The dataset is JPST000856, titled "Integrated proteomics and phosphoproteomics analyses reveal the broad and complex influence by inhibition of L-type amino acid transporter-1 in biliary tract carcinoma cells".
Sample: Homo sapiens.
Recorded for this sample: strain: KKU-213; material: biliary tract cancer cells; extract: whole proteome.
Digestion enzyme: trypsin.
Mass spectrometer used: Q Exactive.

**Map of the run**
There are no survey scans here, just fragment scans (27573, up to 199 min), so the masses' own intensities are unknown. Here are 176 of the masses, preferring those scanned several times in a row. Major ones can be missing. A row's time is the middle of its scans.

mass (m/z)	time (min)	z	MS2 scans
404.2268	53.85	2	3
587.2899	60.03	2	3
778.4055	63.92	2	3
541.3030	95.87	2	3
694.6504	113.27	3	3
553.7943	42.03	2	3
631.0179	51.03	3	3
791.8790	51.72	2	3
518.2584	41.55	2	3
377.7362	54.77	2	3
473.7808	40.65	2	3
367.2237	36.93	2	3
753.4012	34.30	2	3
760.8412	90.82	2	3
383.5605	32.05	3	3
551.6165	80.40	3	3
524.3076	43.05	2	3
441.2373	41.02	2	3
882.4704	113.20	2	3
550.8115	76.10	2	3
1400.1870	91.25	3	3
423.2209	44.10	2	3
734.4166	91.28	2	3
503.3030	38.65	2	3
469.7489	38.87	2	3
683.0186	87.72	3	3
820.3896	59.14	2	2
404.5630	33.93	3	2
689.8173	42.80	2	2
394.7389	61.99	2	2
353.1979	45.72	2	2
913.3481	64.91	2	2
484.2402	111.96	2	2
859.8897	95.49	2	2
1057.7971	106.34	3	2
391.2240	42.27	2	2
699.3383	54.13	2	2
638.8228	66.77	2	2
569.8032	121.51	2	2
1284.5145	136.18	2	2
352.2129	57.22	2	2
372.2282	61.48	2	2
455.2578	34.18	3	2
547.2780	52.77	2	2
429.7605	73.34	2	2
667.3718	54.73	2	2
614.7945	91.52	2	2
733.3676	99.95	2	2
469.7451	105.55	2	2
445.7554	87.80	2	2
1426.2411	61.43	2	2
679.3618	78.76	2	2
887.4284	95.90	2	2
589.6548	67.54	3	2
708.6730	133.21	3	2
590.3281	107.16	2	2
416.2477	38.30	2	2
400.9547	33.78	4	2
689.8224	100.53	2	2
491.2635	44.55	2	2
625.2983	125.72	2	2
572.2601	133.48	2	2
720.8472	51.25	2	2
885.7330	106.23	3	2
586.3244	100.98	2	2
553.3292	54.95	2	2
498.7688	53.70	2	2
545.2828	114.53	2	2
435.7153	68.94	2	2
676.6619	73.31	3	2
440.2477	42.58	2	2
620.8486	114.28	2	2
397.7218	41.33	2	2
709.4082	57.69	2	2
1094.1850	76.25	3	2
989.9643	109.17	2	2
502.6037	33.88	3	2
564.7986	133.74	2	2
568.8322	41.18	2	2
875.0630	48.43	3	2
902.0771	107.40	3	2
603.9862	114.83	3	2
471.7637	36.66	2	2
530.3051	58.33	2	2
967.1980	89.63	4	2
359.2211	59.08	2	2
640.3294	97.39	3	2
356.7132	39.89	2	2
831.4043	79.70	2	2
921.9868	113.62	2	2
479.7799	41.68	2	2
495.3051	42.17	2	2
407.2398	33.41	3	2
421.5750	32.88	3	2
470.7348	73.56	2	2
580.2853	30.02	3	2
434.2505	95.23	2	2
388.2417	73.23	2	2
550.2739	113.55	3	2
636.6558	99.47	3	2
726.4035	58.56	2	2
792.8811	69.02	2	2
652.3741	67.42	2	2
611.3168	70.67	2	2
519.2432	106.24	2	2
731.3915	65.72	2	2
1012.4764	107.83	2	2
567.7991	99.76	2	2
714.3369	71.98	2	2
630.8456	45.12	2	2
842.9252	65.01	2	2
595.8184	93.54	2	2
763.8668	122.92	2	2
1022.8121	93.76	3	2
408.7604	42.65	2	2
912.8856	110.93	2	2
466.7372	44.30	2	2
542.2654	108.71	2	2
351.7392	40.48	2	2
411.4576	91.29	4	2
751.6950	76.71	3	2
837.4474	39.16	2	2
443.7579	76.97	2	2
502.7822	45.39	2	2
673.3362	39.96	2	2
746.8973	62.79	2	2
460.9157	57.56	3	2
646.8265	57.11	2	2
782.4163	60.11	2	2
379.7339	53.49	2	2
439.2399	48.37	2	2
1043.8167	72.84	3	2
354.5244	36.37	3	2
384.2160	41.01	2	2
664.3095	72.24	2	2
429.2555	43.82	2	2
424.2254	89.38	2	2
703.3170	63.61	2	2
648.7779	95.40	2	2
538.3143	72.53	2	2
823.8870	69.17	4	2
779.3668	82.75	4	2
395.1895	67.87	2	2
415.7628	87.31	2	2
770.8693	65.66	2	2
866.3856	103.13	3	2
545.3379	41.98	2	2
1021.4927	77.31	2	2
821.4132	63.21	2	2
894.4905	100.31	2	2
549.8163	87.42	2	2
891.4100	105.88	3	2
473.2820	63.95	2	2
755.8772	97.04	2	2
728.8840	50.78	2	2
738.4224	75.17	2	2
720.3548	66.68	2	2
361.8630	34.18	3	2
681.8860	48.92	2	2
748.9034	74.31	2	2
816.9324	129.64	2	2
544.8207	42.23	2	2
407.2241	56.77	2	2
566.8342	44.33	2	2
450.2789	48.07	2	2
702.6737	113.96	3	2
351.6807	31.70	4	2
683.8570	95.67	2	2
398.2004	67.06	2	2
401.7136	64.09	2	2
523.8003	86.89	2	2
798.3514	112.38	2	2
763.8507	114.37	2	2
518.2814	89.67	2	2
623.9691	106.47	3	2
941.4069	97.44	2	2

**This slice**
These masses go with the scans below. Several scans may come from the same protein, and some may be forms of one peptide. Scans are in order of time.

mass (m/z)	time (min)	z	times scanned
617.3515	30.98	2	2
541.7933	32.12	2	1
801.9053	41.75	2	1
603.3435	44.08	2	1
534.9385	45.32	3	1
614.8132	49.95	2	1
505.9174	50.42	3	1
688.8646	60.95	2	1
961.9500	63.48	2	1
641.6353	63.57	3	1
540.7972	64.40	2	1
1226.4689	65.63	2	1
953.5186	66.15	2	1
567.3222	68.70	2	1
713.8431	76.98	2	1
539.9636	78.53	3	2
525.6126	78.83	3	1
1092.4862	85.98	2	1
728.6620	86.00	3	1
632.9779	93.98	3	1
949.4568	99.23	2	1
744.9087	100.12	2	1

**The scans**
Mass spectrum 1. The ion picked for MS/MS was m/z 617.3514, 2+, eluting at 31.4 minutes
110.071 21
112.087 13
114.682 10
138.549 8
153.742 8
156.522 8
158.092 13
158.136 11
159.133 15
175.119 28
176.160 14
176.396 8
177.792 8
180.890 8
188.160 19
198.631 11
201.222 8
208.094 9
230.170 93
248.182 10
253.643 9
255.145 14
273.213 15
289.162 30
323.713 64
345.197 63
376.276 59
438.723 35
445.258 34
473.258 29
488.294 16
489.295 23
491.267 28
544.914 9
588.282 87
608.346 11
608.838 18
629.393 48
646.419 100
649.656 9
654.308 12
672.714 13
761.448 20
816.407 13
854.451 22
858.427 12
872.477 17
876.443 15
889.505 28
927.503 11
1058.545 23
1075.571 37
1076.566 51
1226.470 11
Call: (tmt)-DQDGGRK(tmt)
Est. probability: 0.85
Could also be: something unlisted, probability 0.15
Labelled peaks: {"112.087": "immonium R-NH3", "230.170": "whole tag", "323.713": "y4²⁺", "345.197": "b1", "376.276": "y1", "445.258": "y6²⁺", "473.258": "b2", "588.282": "b3", "608.346": "prec-H2O²⁺", "608.838": "prec-NH3²⁺", "629.393": "y4-NH3", "646.419": "y4", "761.448": "y5", "858.427": "b6", "872.477": "y6-NH3", "889.505": "y6"}

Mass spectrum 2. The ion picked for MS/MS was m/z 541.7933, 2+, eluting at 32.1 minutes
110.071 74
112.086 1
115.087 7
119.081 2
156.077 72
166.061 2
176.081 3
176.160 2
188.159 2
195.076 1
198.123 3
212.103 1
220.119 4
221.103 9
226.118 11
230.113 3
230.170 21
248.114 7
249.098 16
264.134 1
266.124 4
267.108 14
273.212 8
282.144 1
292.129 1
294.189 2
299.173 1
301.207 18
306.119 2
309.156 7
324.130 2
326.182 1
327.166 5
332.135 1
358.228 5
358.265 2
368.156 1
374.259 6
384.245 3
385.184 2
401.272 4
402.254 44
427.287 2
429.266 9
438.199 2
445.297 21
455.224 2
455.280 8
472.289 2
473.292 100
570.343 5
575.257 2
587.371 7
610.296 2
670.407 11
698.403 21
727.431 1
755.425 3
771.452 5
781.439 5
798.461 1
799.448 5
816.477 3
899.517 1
Call: (tmt)-ATAPQTQH
Est. probability: 0.99
Could also be: none found
Labelled peaks: {"110.071": "immonium H", "156.077": "y1", "198.123": "int(PQ-CO)", "212.103": "int(QT-H2O)", "226.118": "int(PQ)", "230.113": "int(QT)", "230.170": "whole tag", "266.124": "y2-H2O", "267.108": "y2-NH3", "273.212": "a1", "301.207": "b1", "309.156": "int(PQT-H2O)", "327.166": "int(PQT)", "368.156": "y3-NH3", "374.259": "a2", "384.245": "b2-H2O", "385.184": "y3", "402.254": "b2", "445.297": "a3", "455.224": "int(PQTQ)", "455.280": "b3-H2O", "473.292": "b3", "570.343": "b4", "610.296": "y5", "670.407": "a5", "698.403": "b5", "771.452": "a6", "781.439": "b6-H2O", "799.448": "b6"}

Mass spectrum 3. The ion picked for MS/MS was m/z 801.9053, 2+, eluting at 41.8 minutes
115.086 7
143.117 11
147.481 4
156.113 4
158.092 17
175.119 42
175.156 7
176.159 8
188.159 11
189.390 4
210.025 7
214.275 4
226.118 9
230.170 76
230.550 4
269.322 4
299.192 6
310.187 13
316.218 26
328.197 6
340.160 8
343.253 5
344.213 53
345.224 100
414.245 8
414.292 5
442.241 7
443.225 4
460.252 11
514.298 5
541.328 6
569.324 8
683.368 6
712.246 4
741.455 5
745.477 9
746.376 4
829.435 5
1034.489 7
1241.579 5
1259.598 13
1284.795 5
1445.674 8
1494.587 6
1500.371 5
Call: (tmt)-NPQNSSQSADGLR
Est. probability: 0.99
Could also be: none found
Labelled peaks: {"158.092": "y1-NH3", "175.119": "y1", "226.118": "int(PQ)", "230.170": "whole tag", "316.218": "a1", "328.197": "y3-NH3", "340.160": "int(PQN)", "344.213": "b1", "345.224": "y3", "442.241": "y4-H2O", "443.225": "y4-NH3", "460.252": "y4", "541.328": "a3", "569.324": "b3", "683.368": "b4", "746.376": "y7", "1034.489": "y10", "1259.598": "y12"}

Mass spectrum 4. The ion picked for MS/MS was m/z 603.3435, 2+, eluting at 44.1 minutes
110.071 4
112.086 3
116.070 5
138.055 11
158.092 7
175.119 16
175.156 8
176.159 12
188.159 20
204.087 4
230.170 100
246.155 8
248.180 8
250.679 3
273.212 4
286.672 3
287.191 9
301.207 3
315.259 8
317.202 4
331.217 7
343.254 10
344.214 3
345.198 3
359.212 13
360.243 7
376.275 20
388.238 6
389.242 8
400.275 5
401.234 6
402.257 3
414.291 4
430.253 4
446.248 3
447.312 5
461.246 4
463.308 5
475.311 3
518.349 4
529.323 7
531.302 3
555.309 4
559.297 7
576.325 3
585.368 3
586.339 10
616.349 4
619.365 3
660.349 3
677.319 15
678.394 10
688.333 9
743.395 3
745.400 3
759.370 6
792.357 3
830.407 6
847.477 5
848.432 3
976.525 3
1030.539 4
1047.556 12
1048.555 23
Call: (tmt)-EAEEAAK(tmt)
Est. probability: 0.99
Could also be: none found
Labelled peaks: {"230.170": "whole tag", "331.217": "a1", "359.212": "b1", "376.275": "y1", "402.257": "a2", "430.253": "b2", "447.312": "y2", "518.349": "y3", "559.297": "b3", "688.333": "b4", "759.370": "b5", "830.407": "b6", "847.477": "y6"}

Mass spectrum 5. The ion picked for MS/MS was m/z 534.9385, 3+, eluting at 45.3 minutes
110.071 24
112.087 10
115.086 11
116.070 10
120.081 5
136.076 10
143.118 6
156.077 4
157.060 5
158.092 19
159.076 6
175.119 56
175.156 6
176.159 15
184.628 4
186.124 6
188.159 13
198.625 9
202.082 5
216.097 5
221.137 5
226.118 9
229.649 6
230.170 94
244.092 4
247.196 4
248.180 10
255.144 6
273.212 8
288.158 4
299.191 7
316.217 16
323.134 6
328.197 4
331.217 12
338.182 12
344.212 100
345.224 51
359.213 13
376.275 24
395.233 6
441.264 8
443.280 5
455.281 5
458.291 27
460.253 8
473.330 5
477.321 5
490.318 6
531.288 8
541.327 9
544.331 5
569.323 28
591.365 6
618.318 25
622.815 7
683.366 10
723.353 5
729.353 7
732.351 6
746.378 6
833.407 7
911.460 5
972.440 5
Same neutral mass as scan 3, in a different charge state, but 4 min later. Recurring here: scan 3's b1, b3, b4, y1, y3, y4 and y7.
Call: (tmt)-NPQNSSQSADGLR
Est. probability: 0.99
Could also be: none found
Labelled peaks: {"112.087": "immonium R-NH3", "158.092": "y1-NH3", "159.076": "int(SA)", "175.119": "y1", "202.082": "int(NS)", "216.097": "int(SQ)", "226.118": "int(PQ)", "230.170": "whole tag", "244.092": "int(ADG)", "316.217": "a1", "328.197": "y3-NH3", "344.212": "b1", "345.224": "y3", "441.264": "b2", "460.253": "y4", "531.288": "y5", "541.327": "a3", "569.323": "b3", "618.318": "y6", "683.366": "b4", "729.353": "y7-NH3", "746.378": "y7", "833.407": "y8"}

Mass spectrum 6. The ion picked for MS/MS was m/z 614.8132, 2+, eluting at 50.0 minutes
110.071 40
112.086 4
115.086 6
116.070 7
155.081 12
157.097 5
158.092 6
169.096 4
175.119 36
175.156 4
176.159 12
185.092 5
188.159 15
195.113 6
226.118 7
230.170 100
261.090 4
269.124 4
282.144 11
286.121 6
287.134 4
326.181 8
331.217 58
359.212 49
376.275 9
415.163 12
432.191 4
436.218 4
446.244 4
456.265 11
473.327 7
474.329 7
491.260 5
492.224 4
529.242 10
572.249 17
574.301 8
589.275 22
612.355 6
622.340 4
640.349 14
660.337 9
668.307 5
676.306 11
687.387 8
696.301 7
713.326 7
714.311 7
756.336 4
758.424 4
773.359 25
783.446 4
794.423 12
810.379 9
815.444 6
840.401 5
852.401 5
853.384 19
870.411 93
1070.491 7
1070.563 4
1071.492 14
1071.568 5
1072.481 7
Call: (tmt)-EPPSPGMER
Est. probability: 0.99
Could also be: none found
Labelled peaks: {"112.086": "immonium R-NH3", "155.081": "int(PG)", "157.097": "int(PS-CO)", "158.092": "y1-NH3", "175.119": "y1", "185.092": "int(PS)", "195.113": "int(PP)", "230.170": "whole tag", "261.090": "int(ME)", "282.144": "int(PPS)", "286.121": "int(PGM)", "287.134": "y2-NH3", "331.217": "a1", "359.212": "b1", "415.163": "int(PGME)", "436.218": "int(PPSPG)", "456.265": "b2", "492.224": "y4", "572.249": "y5-NH3", "589.275": "y5", "612.355": "a4", "622.340": "b4-H2O", "640.349": "b4", "676.306": "y6", "756.336": "y7-NH3", "773.359": "y7", "794.423": "b6", "852.401": "y8-H2O", "853.384": "y8-NH3", "870.411": "y8"}

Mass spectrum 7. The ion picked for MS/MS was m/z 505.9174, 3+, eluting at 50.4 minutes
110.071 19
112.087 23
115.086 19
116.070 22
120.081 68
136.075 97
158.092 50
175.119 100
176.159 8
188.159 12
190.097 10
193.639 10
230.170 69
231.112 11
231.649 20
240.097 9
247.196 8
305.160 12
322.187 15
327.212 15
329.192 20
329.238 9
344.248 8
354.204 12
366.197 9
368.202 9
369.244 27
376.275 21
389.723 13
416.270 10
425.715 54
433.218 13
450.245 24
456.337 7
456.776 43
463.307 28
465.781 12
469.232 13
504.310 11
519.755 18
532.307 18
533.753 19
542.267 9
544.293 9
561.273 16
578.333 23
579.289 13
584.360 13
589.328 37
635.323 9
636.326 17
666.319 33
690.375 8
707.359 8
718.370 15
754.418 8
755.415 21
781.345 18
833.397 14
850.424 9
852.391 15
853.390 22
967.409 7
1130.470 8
Call: (tmt)-RYGEDSEQFR
Est. probability: 0.99
Could also be: none found
Labelled peaks: {"112.087": "immonium R-NH3", "120.081": "immonium F", "136.075": "immonium Y", "158.092": "y1-NH3", "175.119": "y1", "193.639": "b1²⁺", "230.170": "whole tag", "305.160": "y2-NH3", "322.187": "y2", "368.202": "b4²⁺", "425.715": "b5²⁺", "433.218": "y3-NH3", "450.245": "y3", "469.232": "b6²⁺", "532.307": "b2-NH3", "533.753": "b7²⁺", "561.273": "y4-H2O", "579.289": "y4", "589.328": "b3-NH3", "666.319": "y5", "718.370": "b4-NH3", "781.345": "y6", "833.397": "b5-NH3", "850.424": "b5", "967.409": "y8", "1130.470": "y9"}

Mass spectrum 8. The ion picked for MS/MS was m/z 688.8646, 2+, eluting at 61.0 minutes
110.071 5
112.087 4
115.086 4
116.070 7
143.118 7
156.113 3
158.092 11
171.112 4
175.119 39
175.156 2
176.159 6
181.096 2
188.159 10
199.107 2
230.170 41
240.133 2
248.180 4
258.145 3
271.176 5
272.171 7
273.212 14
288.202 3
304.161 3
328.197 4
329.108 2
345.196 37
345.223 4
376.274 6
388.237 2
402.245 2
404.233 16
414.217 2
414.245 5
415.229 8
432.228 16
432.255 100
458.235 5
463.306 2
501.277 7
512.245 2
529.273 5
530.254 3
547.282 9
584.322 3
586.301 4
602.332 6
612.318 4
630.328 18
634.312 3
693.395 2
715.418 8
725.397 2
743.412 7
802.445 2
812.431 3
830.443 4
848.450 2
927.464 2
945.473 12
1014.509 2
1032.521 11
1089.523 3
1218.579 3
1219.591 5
Call: (tmt)-DSPTLSN(deam)SGIR
Est. probability: 0.99
Could also be: none found
Labelled peaks: {"112.087": "immonium R-NH3", "143.118": "int(GI-CO)", "158.092": "y1-NH3", "171.112": "int(GI)", "175.119": "y1", "181.096": "int(PT-H2O)", "199.107": "int(PT)", "230.170": "whole tag", "240.133": "int(SGI-H2O)", "258.145": "int(SGI)", "271.176": "y2-NH3", "288.202": "y2", "328.197": "y3-NH3", "345.196": "b1", "345.223": "y3", "404.233": "a2", "414.217": "b2-H2O", "414.245": "y4-H2O", "415.229": "y4-NH3", "432.228": "b2", "432.255": "y4", "530.254": "y5-NH3", "547.282": "y5", "602.332": "a4", "612.318": "b4-H2O", "630.328": "b4", "634.312": "y6", "715.418": "a5", "725.397": "b5-H2O", "743.412": "b5", "802.445": "a6", "812.431": "b6-H2O", "830.443": "b6", "848.450": "y8", "927.464": "b7-H2O", "945.473": "b7", "1089.523": "b9"}

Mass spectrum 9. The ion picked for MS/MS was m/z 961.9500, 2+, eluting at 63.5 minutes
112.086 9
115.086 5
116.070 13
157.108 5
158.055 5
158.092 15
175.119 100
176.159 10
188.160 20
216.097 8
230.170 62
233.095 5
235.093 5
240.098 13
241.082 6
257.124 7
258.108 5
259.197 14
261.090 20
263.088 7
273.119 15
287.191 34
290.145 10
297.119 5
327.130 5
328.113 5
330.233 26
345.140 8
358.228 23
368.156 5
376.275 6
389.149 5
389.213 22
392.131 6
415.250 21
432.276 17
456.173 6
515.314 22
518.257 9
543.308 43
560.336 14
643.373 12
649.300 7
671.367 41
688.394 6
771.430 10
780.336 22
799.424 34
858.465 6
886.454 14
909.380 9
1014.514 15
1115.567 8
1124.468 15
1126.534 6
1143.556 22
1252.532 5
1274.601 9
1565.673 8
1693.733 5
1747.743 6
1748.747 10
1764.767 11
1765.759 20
Call: (tmt)-GAGQQQSQEMMEVDR
Est. probability: 0.99
Could also be: none found
Labelled peaks: {"112.086": "immonium R-NH3", "157.108": "y1-H2O", "158.092": "y1-NH3", "175.119": "y1", "216.097": "int(QS)", "230.170": "whole tag", "233.095": "int(EM-CO)", "235.093": "int(MM-CO)", "240.098": "int(QE-H2O)", "257.124": "int(QQ)", "258.108": "int(QE)", "259.197": "a1", "261.090": "int(EM)", "263.088": "int(MM)", "273.119": "y2-NH3", "287.191": "b1", "290.145": "y2", "327.130": "int(SQE-H2O)", "330.233": "a2", "345.140": "int(SQE)", "358.228": "b2", "389.149": "int(QEM)", "389.213": "y3", "392.131": "int(EMM)", "415.250": "b3", "515.314": "a4", "518.257": "y4", "543.308": "b4", "643.373": "a5", "649.300": "y5", "671.367": "b5", "771.430": "a6", "780.336": "y6", "799.424": "b6", "858.465": "a7", "886.454": "b7", "909.380": "y7", "1014.514": "b8", "1115.567": "a9", "1124.468": "y9", "1126.534": "b9-NH3", "1143.556": "b9", "1252.532": "y10", "1274.601": "b10", "1565.673": "y13"}

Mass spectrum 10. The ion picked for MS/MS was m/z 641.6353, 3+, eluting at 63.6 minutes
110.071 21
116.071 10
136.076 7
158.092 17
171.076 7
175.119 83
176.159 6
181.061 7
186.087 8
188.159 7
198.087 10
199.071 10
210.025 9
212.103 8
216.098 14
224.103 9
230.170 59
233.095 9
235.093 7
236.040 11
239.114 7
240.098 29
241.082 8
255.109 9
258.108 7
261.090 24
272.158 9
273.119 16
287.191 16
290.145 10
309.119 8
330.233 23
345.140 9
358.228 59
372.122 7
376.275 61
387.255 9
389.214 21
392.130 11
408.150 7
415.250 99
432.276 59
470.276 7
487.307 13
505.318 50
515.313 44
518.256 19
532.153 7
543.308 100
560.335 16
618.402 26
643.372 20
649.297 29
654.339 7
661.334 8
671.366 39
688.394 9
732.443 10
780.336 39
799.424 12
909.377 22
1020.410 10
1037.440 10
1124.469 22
The same neutral mass as scan 9, at another charge and at about the same time. Shared peaks include that scan's y1, y2, y3, y4, y5, y6, y7 and y9.
Call: (tmt)-GAGQQQSQEMMEVDR
Est. probability: 0.99
Could also be: none found
Labelled peaks: {"158.092": "y1-NH3", "175.119": "y1", "186.087": "int(GQ)", "198.087": "int(QS-H2O)", "216.098": "int(QS)", "230.170": "whole tag", "233.095": "int(EM-CO)", "240.098": "int(QE-H2O)", "258.108": "int(QE)", "261.090": "int(EM)", "273.119": "y2-NH3", "287.191": "b1", "290.145": "y2", "330.233": "a2", "345.140": "int(SQE)", "358.228": "b2", "387.255": "a3", "389.214": "y3", "392.130": "int(EMM)", "415.250": "b3", "515.313": "a4", "518.256": "y4", "543.308": "b4", "643.372": "a5", "649.297": "y5", "654.339": "b5-NH3", "671.366": "b5", "780.336": "y6", "799.424": "b6", "909.377": "y7", "1020.410": "y8-NH3", "1037.440": "y8", "1124.469": "y9"}

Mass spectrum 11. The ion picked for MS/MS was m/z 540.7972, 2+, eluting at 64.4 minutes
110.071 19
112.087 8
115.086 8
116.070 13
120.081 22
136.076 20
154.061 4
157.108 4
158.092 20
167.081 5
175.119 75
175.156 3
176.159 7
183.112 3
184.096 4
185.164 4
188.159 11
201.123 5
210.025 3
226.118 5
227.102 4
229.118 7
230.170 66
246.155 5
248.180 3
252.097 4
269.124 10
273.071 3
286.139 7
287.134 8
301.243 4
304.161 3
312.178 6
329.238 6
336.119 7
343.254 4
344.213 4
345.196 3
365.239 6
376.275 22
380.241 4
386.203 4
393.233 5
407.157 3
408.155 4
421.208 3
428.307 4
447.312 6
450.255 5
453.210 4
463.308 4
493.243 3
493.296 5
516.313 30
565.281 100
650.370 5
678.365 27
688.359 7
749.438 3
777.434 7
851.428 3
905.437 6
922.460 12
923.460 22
Call: (tmt)-YGDIVER
Est. probability: 0.99
Could also be: none found
Labelled peaks: {"112.087": "immonium R-NH3", "136.076": "immonium Y", "157.108": "y1-H2O", "158.092": "y1-NH3", "175.119": "y1", "201.123": "int(DI-CO)", "229.118": "int(DI)", "230.170": "whole tag", "286.139": "int(GDI)", "287.134": "y2-NH3", "304.161": "y2", "365.239": "a1", "386.203": "y3-NH3", "393.233": "b1", "450.255": "b2", "516.313": "y4", "565.281": "b3", "650.370": "a4", "678.365": "b4", "688.359": "y6", "749.438": "a5", "777.434": "b5"}

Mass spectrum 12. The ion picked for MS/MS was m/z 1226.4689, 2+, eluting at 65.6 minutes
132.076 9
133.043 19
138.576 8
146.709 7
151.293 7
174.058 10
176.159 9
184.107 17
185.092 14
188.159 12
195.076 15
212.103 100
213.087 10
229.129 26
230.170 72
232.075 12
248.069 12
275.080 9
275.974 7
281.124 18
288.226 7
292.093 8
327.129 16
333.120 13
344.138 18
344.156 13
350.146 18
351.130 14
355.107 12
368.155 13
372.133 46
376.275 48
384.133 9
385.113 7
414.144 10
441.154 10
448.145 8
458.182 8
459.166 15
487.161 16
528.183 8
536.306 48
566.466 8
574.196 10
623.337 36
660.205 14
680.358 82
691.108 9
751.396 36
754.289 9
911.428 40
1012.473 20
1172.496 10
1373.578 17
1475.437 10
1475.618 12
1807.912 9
Call: (ac)-MDPNC(cam)SC(cam)ATGGSC(cam)TC(cam)AGSC(cam)K(tmt)
Est. probability: 0.99
Could also be: none found
Labelled peaks: {"133.043": "immonium C(cam)", "174.058": "b1", "230.170": "whole tag", "327.129": "int(DPN)", "333.120": "int(C(cam)AT)", "372.133": "int(PNC(cam))", "376.275": "y1", "459.166": "int(PNC(cam)S)", "487.161": "int(DPNC(cam))", "536.306": "y2", "623.337": "y3", "660.205": "b5", "680.358": "y4", "751.396": "y5", "911.428": "y6", "1012.473": "y7", "1172.496": "y8", "1373.578": "y11"}

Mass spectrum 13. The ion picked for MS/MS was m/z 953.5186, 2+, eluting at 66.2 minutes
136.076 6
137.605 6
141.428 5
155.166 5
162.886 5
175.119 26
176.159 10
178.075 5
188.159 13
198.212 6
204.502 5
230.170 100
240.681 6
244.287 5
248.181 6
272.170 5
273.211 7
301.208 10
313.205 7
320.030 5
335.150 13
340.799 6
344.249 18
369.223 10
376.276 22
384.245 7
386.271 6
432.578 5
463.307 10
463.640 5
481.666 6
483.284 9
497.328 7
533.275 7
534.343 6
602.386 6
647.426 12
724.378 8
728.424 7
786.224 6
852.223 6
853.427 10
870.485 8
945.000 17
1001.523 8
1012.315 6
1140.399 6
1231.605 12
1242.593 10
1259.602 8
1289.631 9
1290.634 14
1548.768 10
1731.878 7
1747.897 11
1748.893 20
Call: (tmt)-RNVESGEEELASK(tmt)
Est. probability: 0.99
Could also be: none found
Labelled peaks: {"230.170": "whole tag", "376.276": "y1", "386.271": "b1", "463.307": "y2", "483.284": "b2-NH3", "534.343": "y3", "647.426": "y4", "728.424": "b4", "945.000": "prec-NH3²⁺", "1001.523": "b7", "1231.605": "a9", "1259.602": "b9", "1289.631": "y10-H2O", "1290.634": "y10-NH3"}

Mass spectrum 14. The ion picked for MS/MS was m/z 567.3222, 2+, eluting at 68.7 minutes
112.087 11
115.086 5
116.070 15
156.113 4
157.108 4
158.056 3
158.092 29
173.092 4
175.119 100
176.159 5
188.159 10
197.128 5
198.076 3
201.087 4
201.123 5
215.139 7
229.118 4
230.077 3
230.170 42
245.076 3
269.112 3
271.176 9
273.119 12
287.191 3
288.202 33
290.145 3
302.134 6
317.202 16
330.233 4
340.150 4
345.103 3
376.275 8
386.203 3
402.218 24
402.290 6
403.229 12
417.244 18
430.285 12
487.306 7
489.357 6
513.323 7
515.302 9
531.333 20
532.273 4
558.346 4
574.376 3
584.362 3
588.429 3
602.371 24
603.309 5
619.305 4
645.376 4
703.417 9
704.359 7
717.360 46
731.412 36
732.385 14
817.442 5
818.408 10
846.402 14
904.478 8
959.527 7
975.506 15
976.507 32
Call: (tmt)-SLTAEIDR
Est. probability: 0.99
Could also be: none found
Labelled peaks: {"112.087": "immonium R-NH3", "157.108": "y1-H2O", "158.092": "y1-NH3", "173.092": "int(TA)", "175.119": "y1", "197.128": "int(LT-H2O)", "201.087": "int(AE)", "201.123": "int(ID-CO)", "215.139": "int(LT)", "229.118": "int(ID)", "230.170": "whole tag", "273.119": "y2-NH3", "290.145": "y2", "302.134": "int(TAE)", "317.202": "b1", "386.203": "y3-NH3", "402.290": "a2", "403.229": "y3", "430.285": "b2", "513.323": "b3-H2O", "531.333": "b3", "532.273": "y4", "574.376": "a4", "584.362": "b4-H2O", "602.371": "b4", "603.309": "y5", "703.417": "a5", "704.359": "y6", "731.412": "b5", "817.442": "y7", "959.527": "b7"}

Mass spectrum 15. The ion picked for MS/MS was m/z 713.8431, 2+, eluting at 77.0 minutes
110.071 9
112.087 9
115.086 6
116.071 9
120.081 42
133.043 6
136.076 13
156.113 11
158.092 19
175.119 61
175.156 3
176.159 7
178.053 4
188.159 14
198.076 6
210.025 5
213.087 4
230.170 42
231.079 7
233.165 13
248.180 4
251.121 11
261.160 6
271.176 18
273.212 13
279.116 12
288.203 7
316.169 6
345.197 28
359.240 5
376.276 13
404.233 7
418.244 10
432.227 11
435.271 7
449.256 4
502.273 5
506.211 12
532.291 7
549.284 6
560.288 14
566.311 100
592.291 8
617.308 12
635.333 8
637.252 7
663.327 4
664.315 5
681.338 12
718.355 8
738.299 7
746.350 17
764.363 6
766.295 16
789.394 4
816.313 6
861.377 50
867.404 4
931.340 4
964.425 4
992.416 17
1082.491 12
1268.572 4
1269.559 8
Call: (tmt)-DSQGEN(deam)MFLR
Est. probability: 0.99
Could also be: none found
Labelled peaks: {"112.087": "immonium R-NH3", "120.081": "immonium F", "158.092": "y1-NH3", "175.119": "y1", "230.170": "whole tag", "233.165": "int(FL-CO)", "251.121": "int(MF-CO)", "261.160": "int(FL)", "271.176": "y2-NH3", "279.116": "int(MF)", "288.203": "y2", "345.197": "b1", "404.233": "a2", "418.244": "y3-NH3", "432.227": "b2", "435.271": "y3", "532.291": "a3", "549.284": "y4-NH3", "560.288": "b3", "566.311": "y4", "617.308": "b4", "664.315": "y5-NH3", "681.338": "y5", "718.355": "a5", "746.350": "b5", "861.377": "b6", "867.404": "y7", "964.425": "a7", "992.416": "b7", "1082.491": "y9"}

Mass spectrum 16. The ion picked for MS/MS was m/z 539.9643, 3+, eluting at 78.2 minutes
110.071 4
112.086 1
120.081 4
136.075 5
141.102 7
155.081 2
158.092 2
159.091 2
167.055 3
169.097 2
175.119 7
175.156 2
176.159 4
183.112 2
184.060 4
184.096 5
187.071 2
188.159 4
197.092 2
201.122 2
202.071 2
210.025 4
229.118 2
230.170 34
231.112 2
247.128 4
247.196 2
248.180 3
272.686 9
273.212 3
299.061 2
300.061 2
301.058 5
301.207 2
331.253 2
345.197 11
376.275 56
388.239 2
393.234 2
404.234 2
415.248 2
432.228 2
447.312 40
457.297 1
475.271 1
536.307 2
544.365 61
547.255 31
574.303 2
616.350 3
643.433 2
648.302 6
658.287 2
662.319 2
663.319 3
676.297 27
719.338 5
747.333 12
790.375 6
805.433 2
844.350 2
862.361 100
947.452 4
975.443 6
Call: (tmt)-N(deam)SDEADLVPAK(tmt)
Est. probability: 0.99
Could also be: none found
Labelled peaks: {"141.102": "int(PA-CO)", "169.097": "int(PA)", "187.071": "int(AD)", "201.122": "int(DL-CO)", "229.118": "int(DL)", "230.170": "whole tag", "272.686": "y3²⁺", "345.197": "b1", "376.275": "y1", "404.234": "a2", "432.228": "b2", "447.312": "y2", "544.365": "y3", "547.255": "b3", "643.433": "y4", "648.302": "a4", "658.287": "b4-H2O", "676.297": "b4", "719.338": "a5", "747.333": "b5", "844.350": "b6-H2O", "862.361": "b6", "947.452": "a7", "975.443": "b7"}

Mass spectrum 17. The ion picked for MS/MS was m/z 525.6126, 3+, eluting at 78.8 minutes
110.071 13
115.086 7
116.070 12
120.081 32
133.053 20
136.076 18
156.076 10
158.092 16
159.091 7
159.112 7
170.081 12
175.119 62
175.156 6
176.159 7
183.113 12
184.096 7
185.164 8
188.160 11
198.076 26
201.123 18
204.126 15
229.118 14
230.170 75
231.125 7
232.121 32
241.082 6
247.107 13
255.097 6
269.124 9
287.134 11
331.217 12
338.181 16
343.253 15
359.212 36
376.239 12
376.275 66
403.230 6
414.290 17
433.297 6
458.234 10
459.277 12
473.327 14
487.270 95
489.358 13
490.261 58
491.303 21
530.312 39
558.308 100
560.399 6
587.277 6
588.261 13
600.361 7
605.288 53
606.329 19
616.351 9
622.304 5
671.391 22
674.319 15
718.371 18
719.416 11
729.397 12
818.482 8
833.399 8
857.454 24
Call: (tmt)-EQALADLN(deam)SVER
Est. probability: 0.99
Could also be: none found
Labelled peaks: {"158.092": "y1-NH3", "175.119": "y1", "201.123": "int(DL-CO)", "229.118": "int(DL)", "230.170": "whole tag", "287.134": "y2-NH3", "331.217": "a1", "359.212": "b1", "403.230": "y3", "459.277": "a2", "487.270": "b2", "490.261": "y4", "530.312": "a3", "558.308": "b3", "587.277": "y5-H2O", "588.261": "y5-NH3", "605.288": "y5", "671.391": "b4", "718.371": "y6", "833.399": "y7", "857.454": "b6"}

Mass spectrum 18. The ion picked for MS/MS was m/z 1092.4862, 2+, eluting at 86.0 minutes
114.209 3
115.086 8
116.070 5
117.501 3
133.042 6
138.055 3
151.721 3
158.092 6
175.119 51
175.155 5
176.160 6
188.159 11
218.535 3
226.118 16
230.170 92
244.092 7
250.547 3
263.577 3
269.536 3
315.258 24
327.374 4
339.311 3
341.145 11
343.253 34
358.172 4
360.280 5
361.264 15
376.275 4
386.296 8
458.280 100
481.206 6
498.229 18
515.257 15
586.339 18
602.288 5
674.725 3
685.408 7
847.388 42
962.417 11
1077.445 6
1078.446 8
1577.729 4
Call: (tmt)-LN(deam)QVC(cam)FDDDGTSSPQDR
Est. probability: 0.99
Could also be: none found
Labelled peaks: {"133.042": "immonium C(cam)", "158.092": "y1-NH3", "175.119": "y1", "226.118": "int(PQ)", "230.170": "whole tag", "244.092": "int(N(deam)Q)", "315.258": "a1", "341.145": "int(PQD)", "343.253": "b1", "458.280": "b2", "498.229": "y4-NH3", "515.257": "y4", "586.339": "b3", "602.288": "y5", "685.408": "b4", "847.388": "y8", "962.417": "y9", "1077.445": "y10", "1078.446": "y10 isotope"}

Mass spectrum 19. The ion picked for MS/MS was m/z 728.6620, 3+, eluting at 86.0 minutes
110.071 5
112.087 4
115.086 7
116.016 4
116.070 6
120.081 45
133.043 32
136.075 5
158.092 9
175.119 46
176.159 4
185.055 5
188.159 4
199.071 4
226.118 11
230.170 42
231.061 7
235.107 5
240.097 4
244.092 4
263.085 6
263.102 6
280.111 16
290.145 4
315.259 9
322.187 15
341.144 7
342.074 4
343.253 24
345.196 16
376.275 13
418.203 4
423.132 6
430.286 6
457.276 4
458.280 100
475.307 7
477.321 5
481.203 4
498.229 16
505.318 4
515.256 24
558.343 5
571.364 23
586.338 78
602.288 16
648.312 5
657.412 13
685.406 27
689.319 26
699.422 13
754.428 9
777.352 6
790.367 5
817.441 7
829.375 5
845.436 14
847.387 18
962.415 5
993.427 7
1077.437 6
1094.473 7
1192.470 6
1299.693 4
The same neutral mass as scan 18, in a different charge state and at about the same time. Recurring here: scan 18's b3, b4, y1, y4, y5, y8, y9 and y10.
Call: (tmt)-LN(deam)QVC(cam)FDDDGTSSPQDR
Est. probability: 0.99
Could also be: none found
Labelled peaks: {"112.087": "immonium R-NH3", "120.081": "immonium F", "133.043": "immonium C(cam)", "158.092": "y1-NH3", "175.119": "y1", "226.118": "int(PQ)", "230.170": "whole tag", "231.061": "int(DD)", "235.107": "int(FD-CO)", "244.092": "int(N(deam)Q)", "263.102": "int(FD)", "290.145": "y2", "315.259": "a1", "341.144": "int(PQD)", "343.253": "b1", "418.203": "y3", "423.132": "int(C(cam)FD)", "430.286": "a2", "458.280": "b2", "498.229": "y4-NH3", "515.256": "y4", "558.343": "a3", "586.338": "b3", "602.288": "y5", "657.412": "a4", "685.406": "b4", "689.319": "y6", "790.367": "y7", "817.441": "a5", "829.375": "y8-H2O", "845.436": "b5", "847.387": "y8", "962.415": "y9", "1077.437": "y10", "1192.470": "y11"}

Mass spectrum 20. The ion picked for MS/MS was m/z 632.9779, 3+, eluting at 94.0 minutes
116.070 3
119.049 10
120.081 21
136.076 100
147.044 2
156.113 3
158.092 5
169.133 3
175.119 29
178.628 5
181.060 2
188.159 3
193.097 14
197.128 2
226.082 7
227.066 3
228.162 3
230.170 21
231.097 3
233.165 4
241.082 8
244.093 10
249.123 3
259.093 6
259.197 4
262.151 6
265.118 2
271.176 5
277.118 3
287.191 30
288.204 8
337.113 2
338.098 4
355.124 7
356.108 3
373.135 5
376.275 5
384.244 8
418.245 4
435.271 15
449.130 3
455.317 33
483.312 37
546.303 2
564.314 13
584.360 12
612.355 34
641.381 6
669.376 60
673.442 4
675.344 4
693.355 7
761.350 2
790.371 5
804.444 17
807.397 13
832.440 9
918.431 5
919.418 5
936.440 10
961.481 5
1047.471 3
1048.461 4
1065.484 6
Call: (tmt)-GPVEGYEENEEFLR
Est. probability: 0.99
Could also be: none found
Labelled peaks: {"120.081": "immonium F", "136.076": "immonium Y", "158.092": "y1-NH3", "169.133": "int(PV-CO)", "175.119": "y1", "197.128": "int(PV)", "226.082": "int(EN-H2O)", "230.170": "whole tag", "231.097": "int(EE-CO)", "241.082": "int(EE-H2O)", "244.093": "int(EN)", "249.123": "int(EF-CO)", "259.093": "int(EE)", "259.197": "a1", "271.176": "y2-NH3", "277.118": "int(EF)", "287.191": "b1", "288.204": "y2", "355.124": "int(EEN-H2O)", "373.135": "int(EEN)", "384.244": "b2", "418.245": "y3-NH3", "435.271": "y3", "455.317": "a3", "483.312": "b3", "546.303": "y4-H2O", "564.314": "y4", "584.360": "a4", "612.355": "b4", "641.381": "a5", "669.376": "b5", "675.344": "y5-H2O", "693.355": "y5", "790.371": "y6-NH3", "804.444": "a6", "807.397": "y6", "832.440": "b6", "918.431": "y7-H2O", "919.418": "y7-NH3", "936.440": "y7", "961.481": "b7", "1047.471": "y8-H2O", "1048.461": "y8-NH3", "1065.484": "y8"}

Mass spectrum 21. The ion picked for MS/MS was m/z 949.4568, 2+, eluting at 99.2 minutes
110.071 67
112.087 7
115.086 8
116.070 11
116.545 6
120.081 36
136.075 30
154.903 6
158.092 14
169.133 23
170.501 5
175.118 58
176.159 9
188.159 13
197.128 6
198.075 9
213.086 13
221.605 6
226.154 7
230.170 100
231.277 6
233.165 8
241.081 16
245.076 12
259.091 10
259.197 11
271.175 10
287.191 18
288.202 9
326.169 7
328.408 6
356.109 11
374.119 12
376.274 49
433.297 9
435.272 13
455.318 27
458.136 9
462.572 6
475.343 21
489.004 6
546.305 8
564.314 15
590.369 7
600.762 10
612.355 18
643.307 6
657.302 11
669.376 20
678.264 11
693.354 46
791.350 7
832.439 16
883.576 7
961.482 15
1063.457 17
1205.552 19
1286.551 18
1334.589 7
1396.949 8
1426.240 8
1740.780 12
Compared with scan 20, this peptide measures about 0.99 Da heavier. Shared peaks include that scan's b5, b6, b7, y1, y2, y3, y4 and y5.
Call: (tmt)-GPVEGYEEN(deam)EEFLR
Est. probability: 0.99
Could also be: none found
Labelled peaks: {"112.087": "immonium R-NH3", "120.081": "immonium F", "136.075": "immonium Y", "158.092": "y1-NH3", "169.133": "int(PV-CO)", "175.118": "y1", "197.128": "int(PV)", "230.170": "whole tag", "241.081": "int(EE-H2O)", "245.076": "int(EN(deam))", "259.091": "int(EE)", "259.197": "a1", "271.175": "y2-NH3", "287.191": "b1", "288.202": "y2", "326.169": "int(PVE)", "356.109": "int(EEN(deam)-H2O)", "374.119": "int(EEN(deam))", "435.272": "y3", "455.318": "a3", "546.305": "y4-H2O", "564.314": "y4", "612.355": "b4", "669.376": "b5", "693.354": "y5", "791.350": "y6-NH3", "832.439": "b6", "961.482": "b7", "1205.552": "b9", "1286.551": "y10", "1334.589": "b10"}

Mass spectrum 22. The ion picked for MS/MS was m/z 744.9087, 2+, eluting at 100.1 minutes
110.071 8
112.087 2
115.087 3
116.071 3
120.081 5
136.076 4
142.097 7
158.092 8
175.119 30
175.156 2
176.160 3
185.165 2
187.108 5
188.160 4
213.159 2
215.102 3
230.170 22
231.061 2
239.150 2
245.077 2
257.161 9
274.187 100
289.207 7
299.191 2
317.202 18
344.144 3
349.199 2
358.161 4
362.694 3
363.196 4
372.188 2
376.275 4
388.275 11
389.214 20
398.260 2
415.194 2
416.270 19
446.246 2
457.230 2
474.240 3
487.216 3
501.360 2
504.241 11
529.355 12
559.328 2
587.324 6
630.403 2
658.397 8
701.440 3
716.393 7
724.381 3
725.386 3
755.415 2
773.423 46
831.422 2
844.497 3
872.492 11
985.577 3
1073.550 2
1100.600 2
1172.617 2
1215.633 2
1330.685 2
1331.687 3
Call: (tmt)-SVIEDVIN(deam)DVR
Est. probability: 0.99
Could also be: none found
Labelled peaks: {"112.087": "immonium R-NH3", "158.092": "y1-NH3", "175.119": "y1", "185.165": "int(VI-CO)", "187.108": "int(DV-CO)", "213.159": "int(VI)", "215.102": "int(DV)", "230.170": "whole tag", "231.061": "int(N(deam)D)", "245.077": "int(ED)", "257.161": "y2-NH3", "274.187": "y2", "289.207": "a1", "317.202": "b1", "344.144": "int(EDV)", "358.161": "int(IED)", "372.188": "y3-NH3", "388.275": "a2", "389.214": "y3", "398.260": "b2-H2O", "416.270": "b2", "457.230": "int(VIED)", "487.216": "y4-NH3", "501.360": "a3", "504.241": "y4", "529.355": "b3", "630.403": "a4", "658.397": "b4", "716.393": "y6", "755.415": "b5-H2O", "773.423": "b5", "831.422": "y7", "844.497": "a6", "872.492": "b6", "985.577": "b7", "1073.550": "y9", "1100.600": "b8", "1172.617": "y10", "1215.633": "b9"}

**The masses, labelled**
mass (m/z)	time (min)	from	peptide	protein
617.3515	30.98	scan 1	(tmt)-DQDGGRK(tmt)	RPS19
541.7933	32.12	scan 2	(tmt)-ATAPQTQH	EEF1D
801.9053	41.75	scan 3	(tmt)-NPQNSSQSADGLR	U2AF1
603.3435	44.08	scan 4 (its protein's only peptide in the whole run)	(tmt)-EAEEAAK(tmt)	MACO1 (rests on one peptide)
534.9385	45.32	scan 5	(tmt)-NPQNSSQSADGLR	U2AF1
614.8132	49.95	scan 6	(tmt)-EPPSPGMER	RRP1
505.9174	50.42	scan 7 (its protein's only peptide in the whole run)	(tmt)-RYGEDSEQFR	ATP6AP2 (rests on one peptide)
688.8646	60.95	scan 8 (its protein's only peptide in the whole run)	(tmt)-DSPTLSN(deam)SGIR	ATP13A1 (rests on one peptide)
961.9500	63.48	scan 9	(tmt)-GAGQQQSQEMMEVDR	PPP1R7
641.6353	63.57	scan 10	(tmt)-GAGQQQSQEMMEVDR	PPP1R7
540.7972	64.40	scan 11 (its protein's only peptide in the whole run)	(tmt)-YGDIVER	POLR3A (rests on one peptide)
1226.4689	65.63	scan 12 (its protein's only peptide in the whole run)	(ac)-MDPNC(cam)SC(cam)ATGGSC(cam)TC(cam)AGSC(cam)K(tmt)	MT1E (rests on one peptide)
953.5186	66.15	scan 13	(tmt)-RNVESGEEELASK(tmt)	PGAM5
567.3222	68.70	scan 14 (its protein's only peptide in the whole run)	(tmt)-SLTAEIDR	RARS1 (rests on one peptide)
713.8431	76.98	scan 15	(tmt)-DSQGEN(deam)MFLR	NUP93
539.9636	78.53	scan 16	(tmt)-N(deam)SDEADLVPAK(tmt)	CBX1
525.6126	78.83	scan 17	(tmt)-EQALADLN(deam)SVER	TACC1
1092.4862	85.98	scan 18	(tmt)-LN(deam)QVC(cam)FDDDGTSSPQDR	NUP93
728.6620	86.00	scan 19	(tmt)-LN(deam)QVC(cam)FDDDGTSSPQDR	NUP93
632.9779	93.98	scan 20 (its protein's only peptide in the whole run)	(tmt)-GPVEGYEENEEFLR	TRMT112 (rests on one peptide)
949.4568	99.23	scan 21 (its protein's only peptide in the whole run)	(tmt)-GPVEGYEEN(deam)EEFLR	TRMT112 (rests on one peptide)
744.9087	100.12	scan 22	(tmt)-SVIEDVIN(deam)DVR	GTF2A1

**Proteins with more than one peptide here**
- Scans 15, 18 and 19: 2 peptides of Nuclear pore complex protein Nup93 (NUP93, Q8N1F7). These scans cover residues 418-434 and 559-568 of its 819 residues.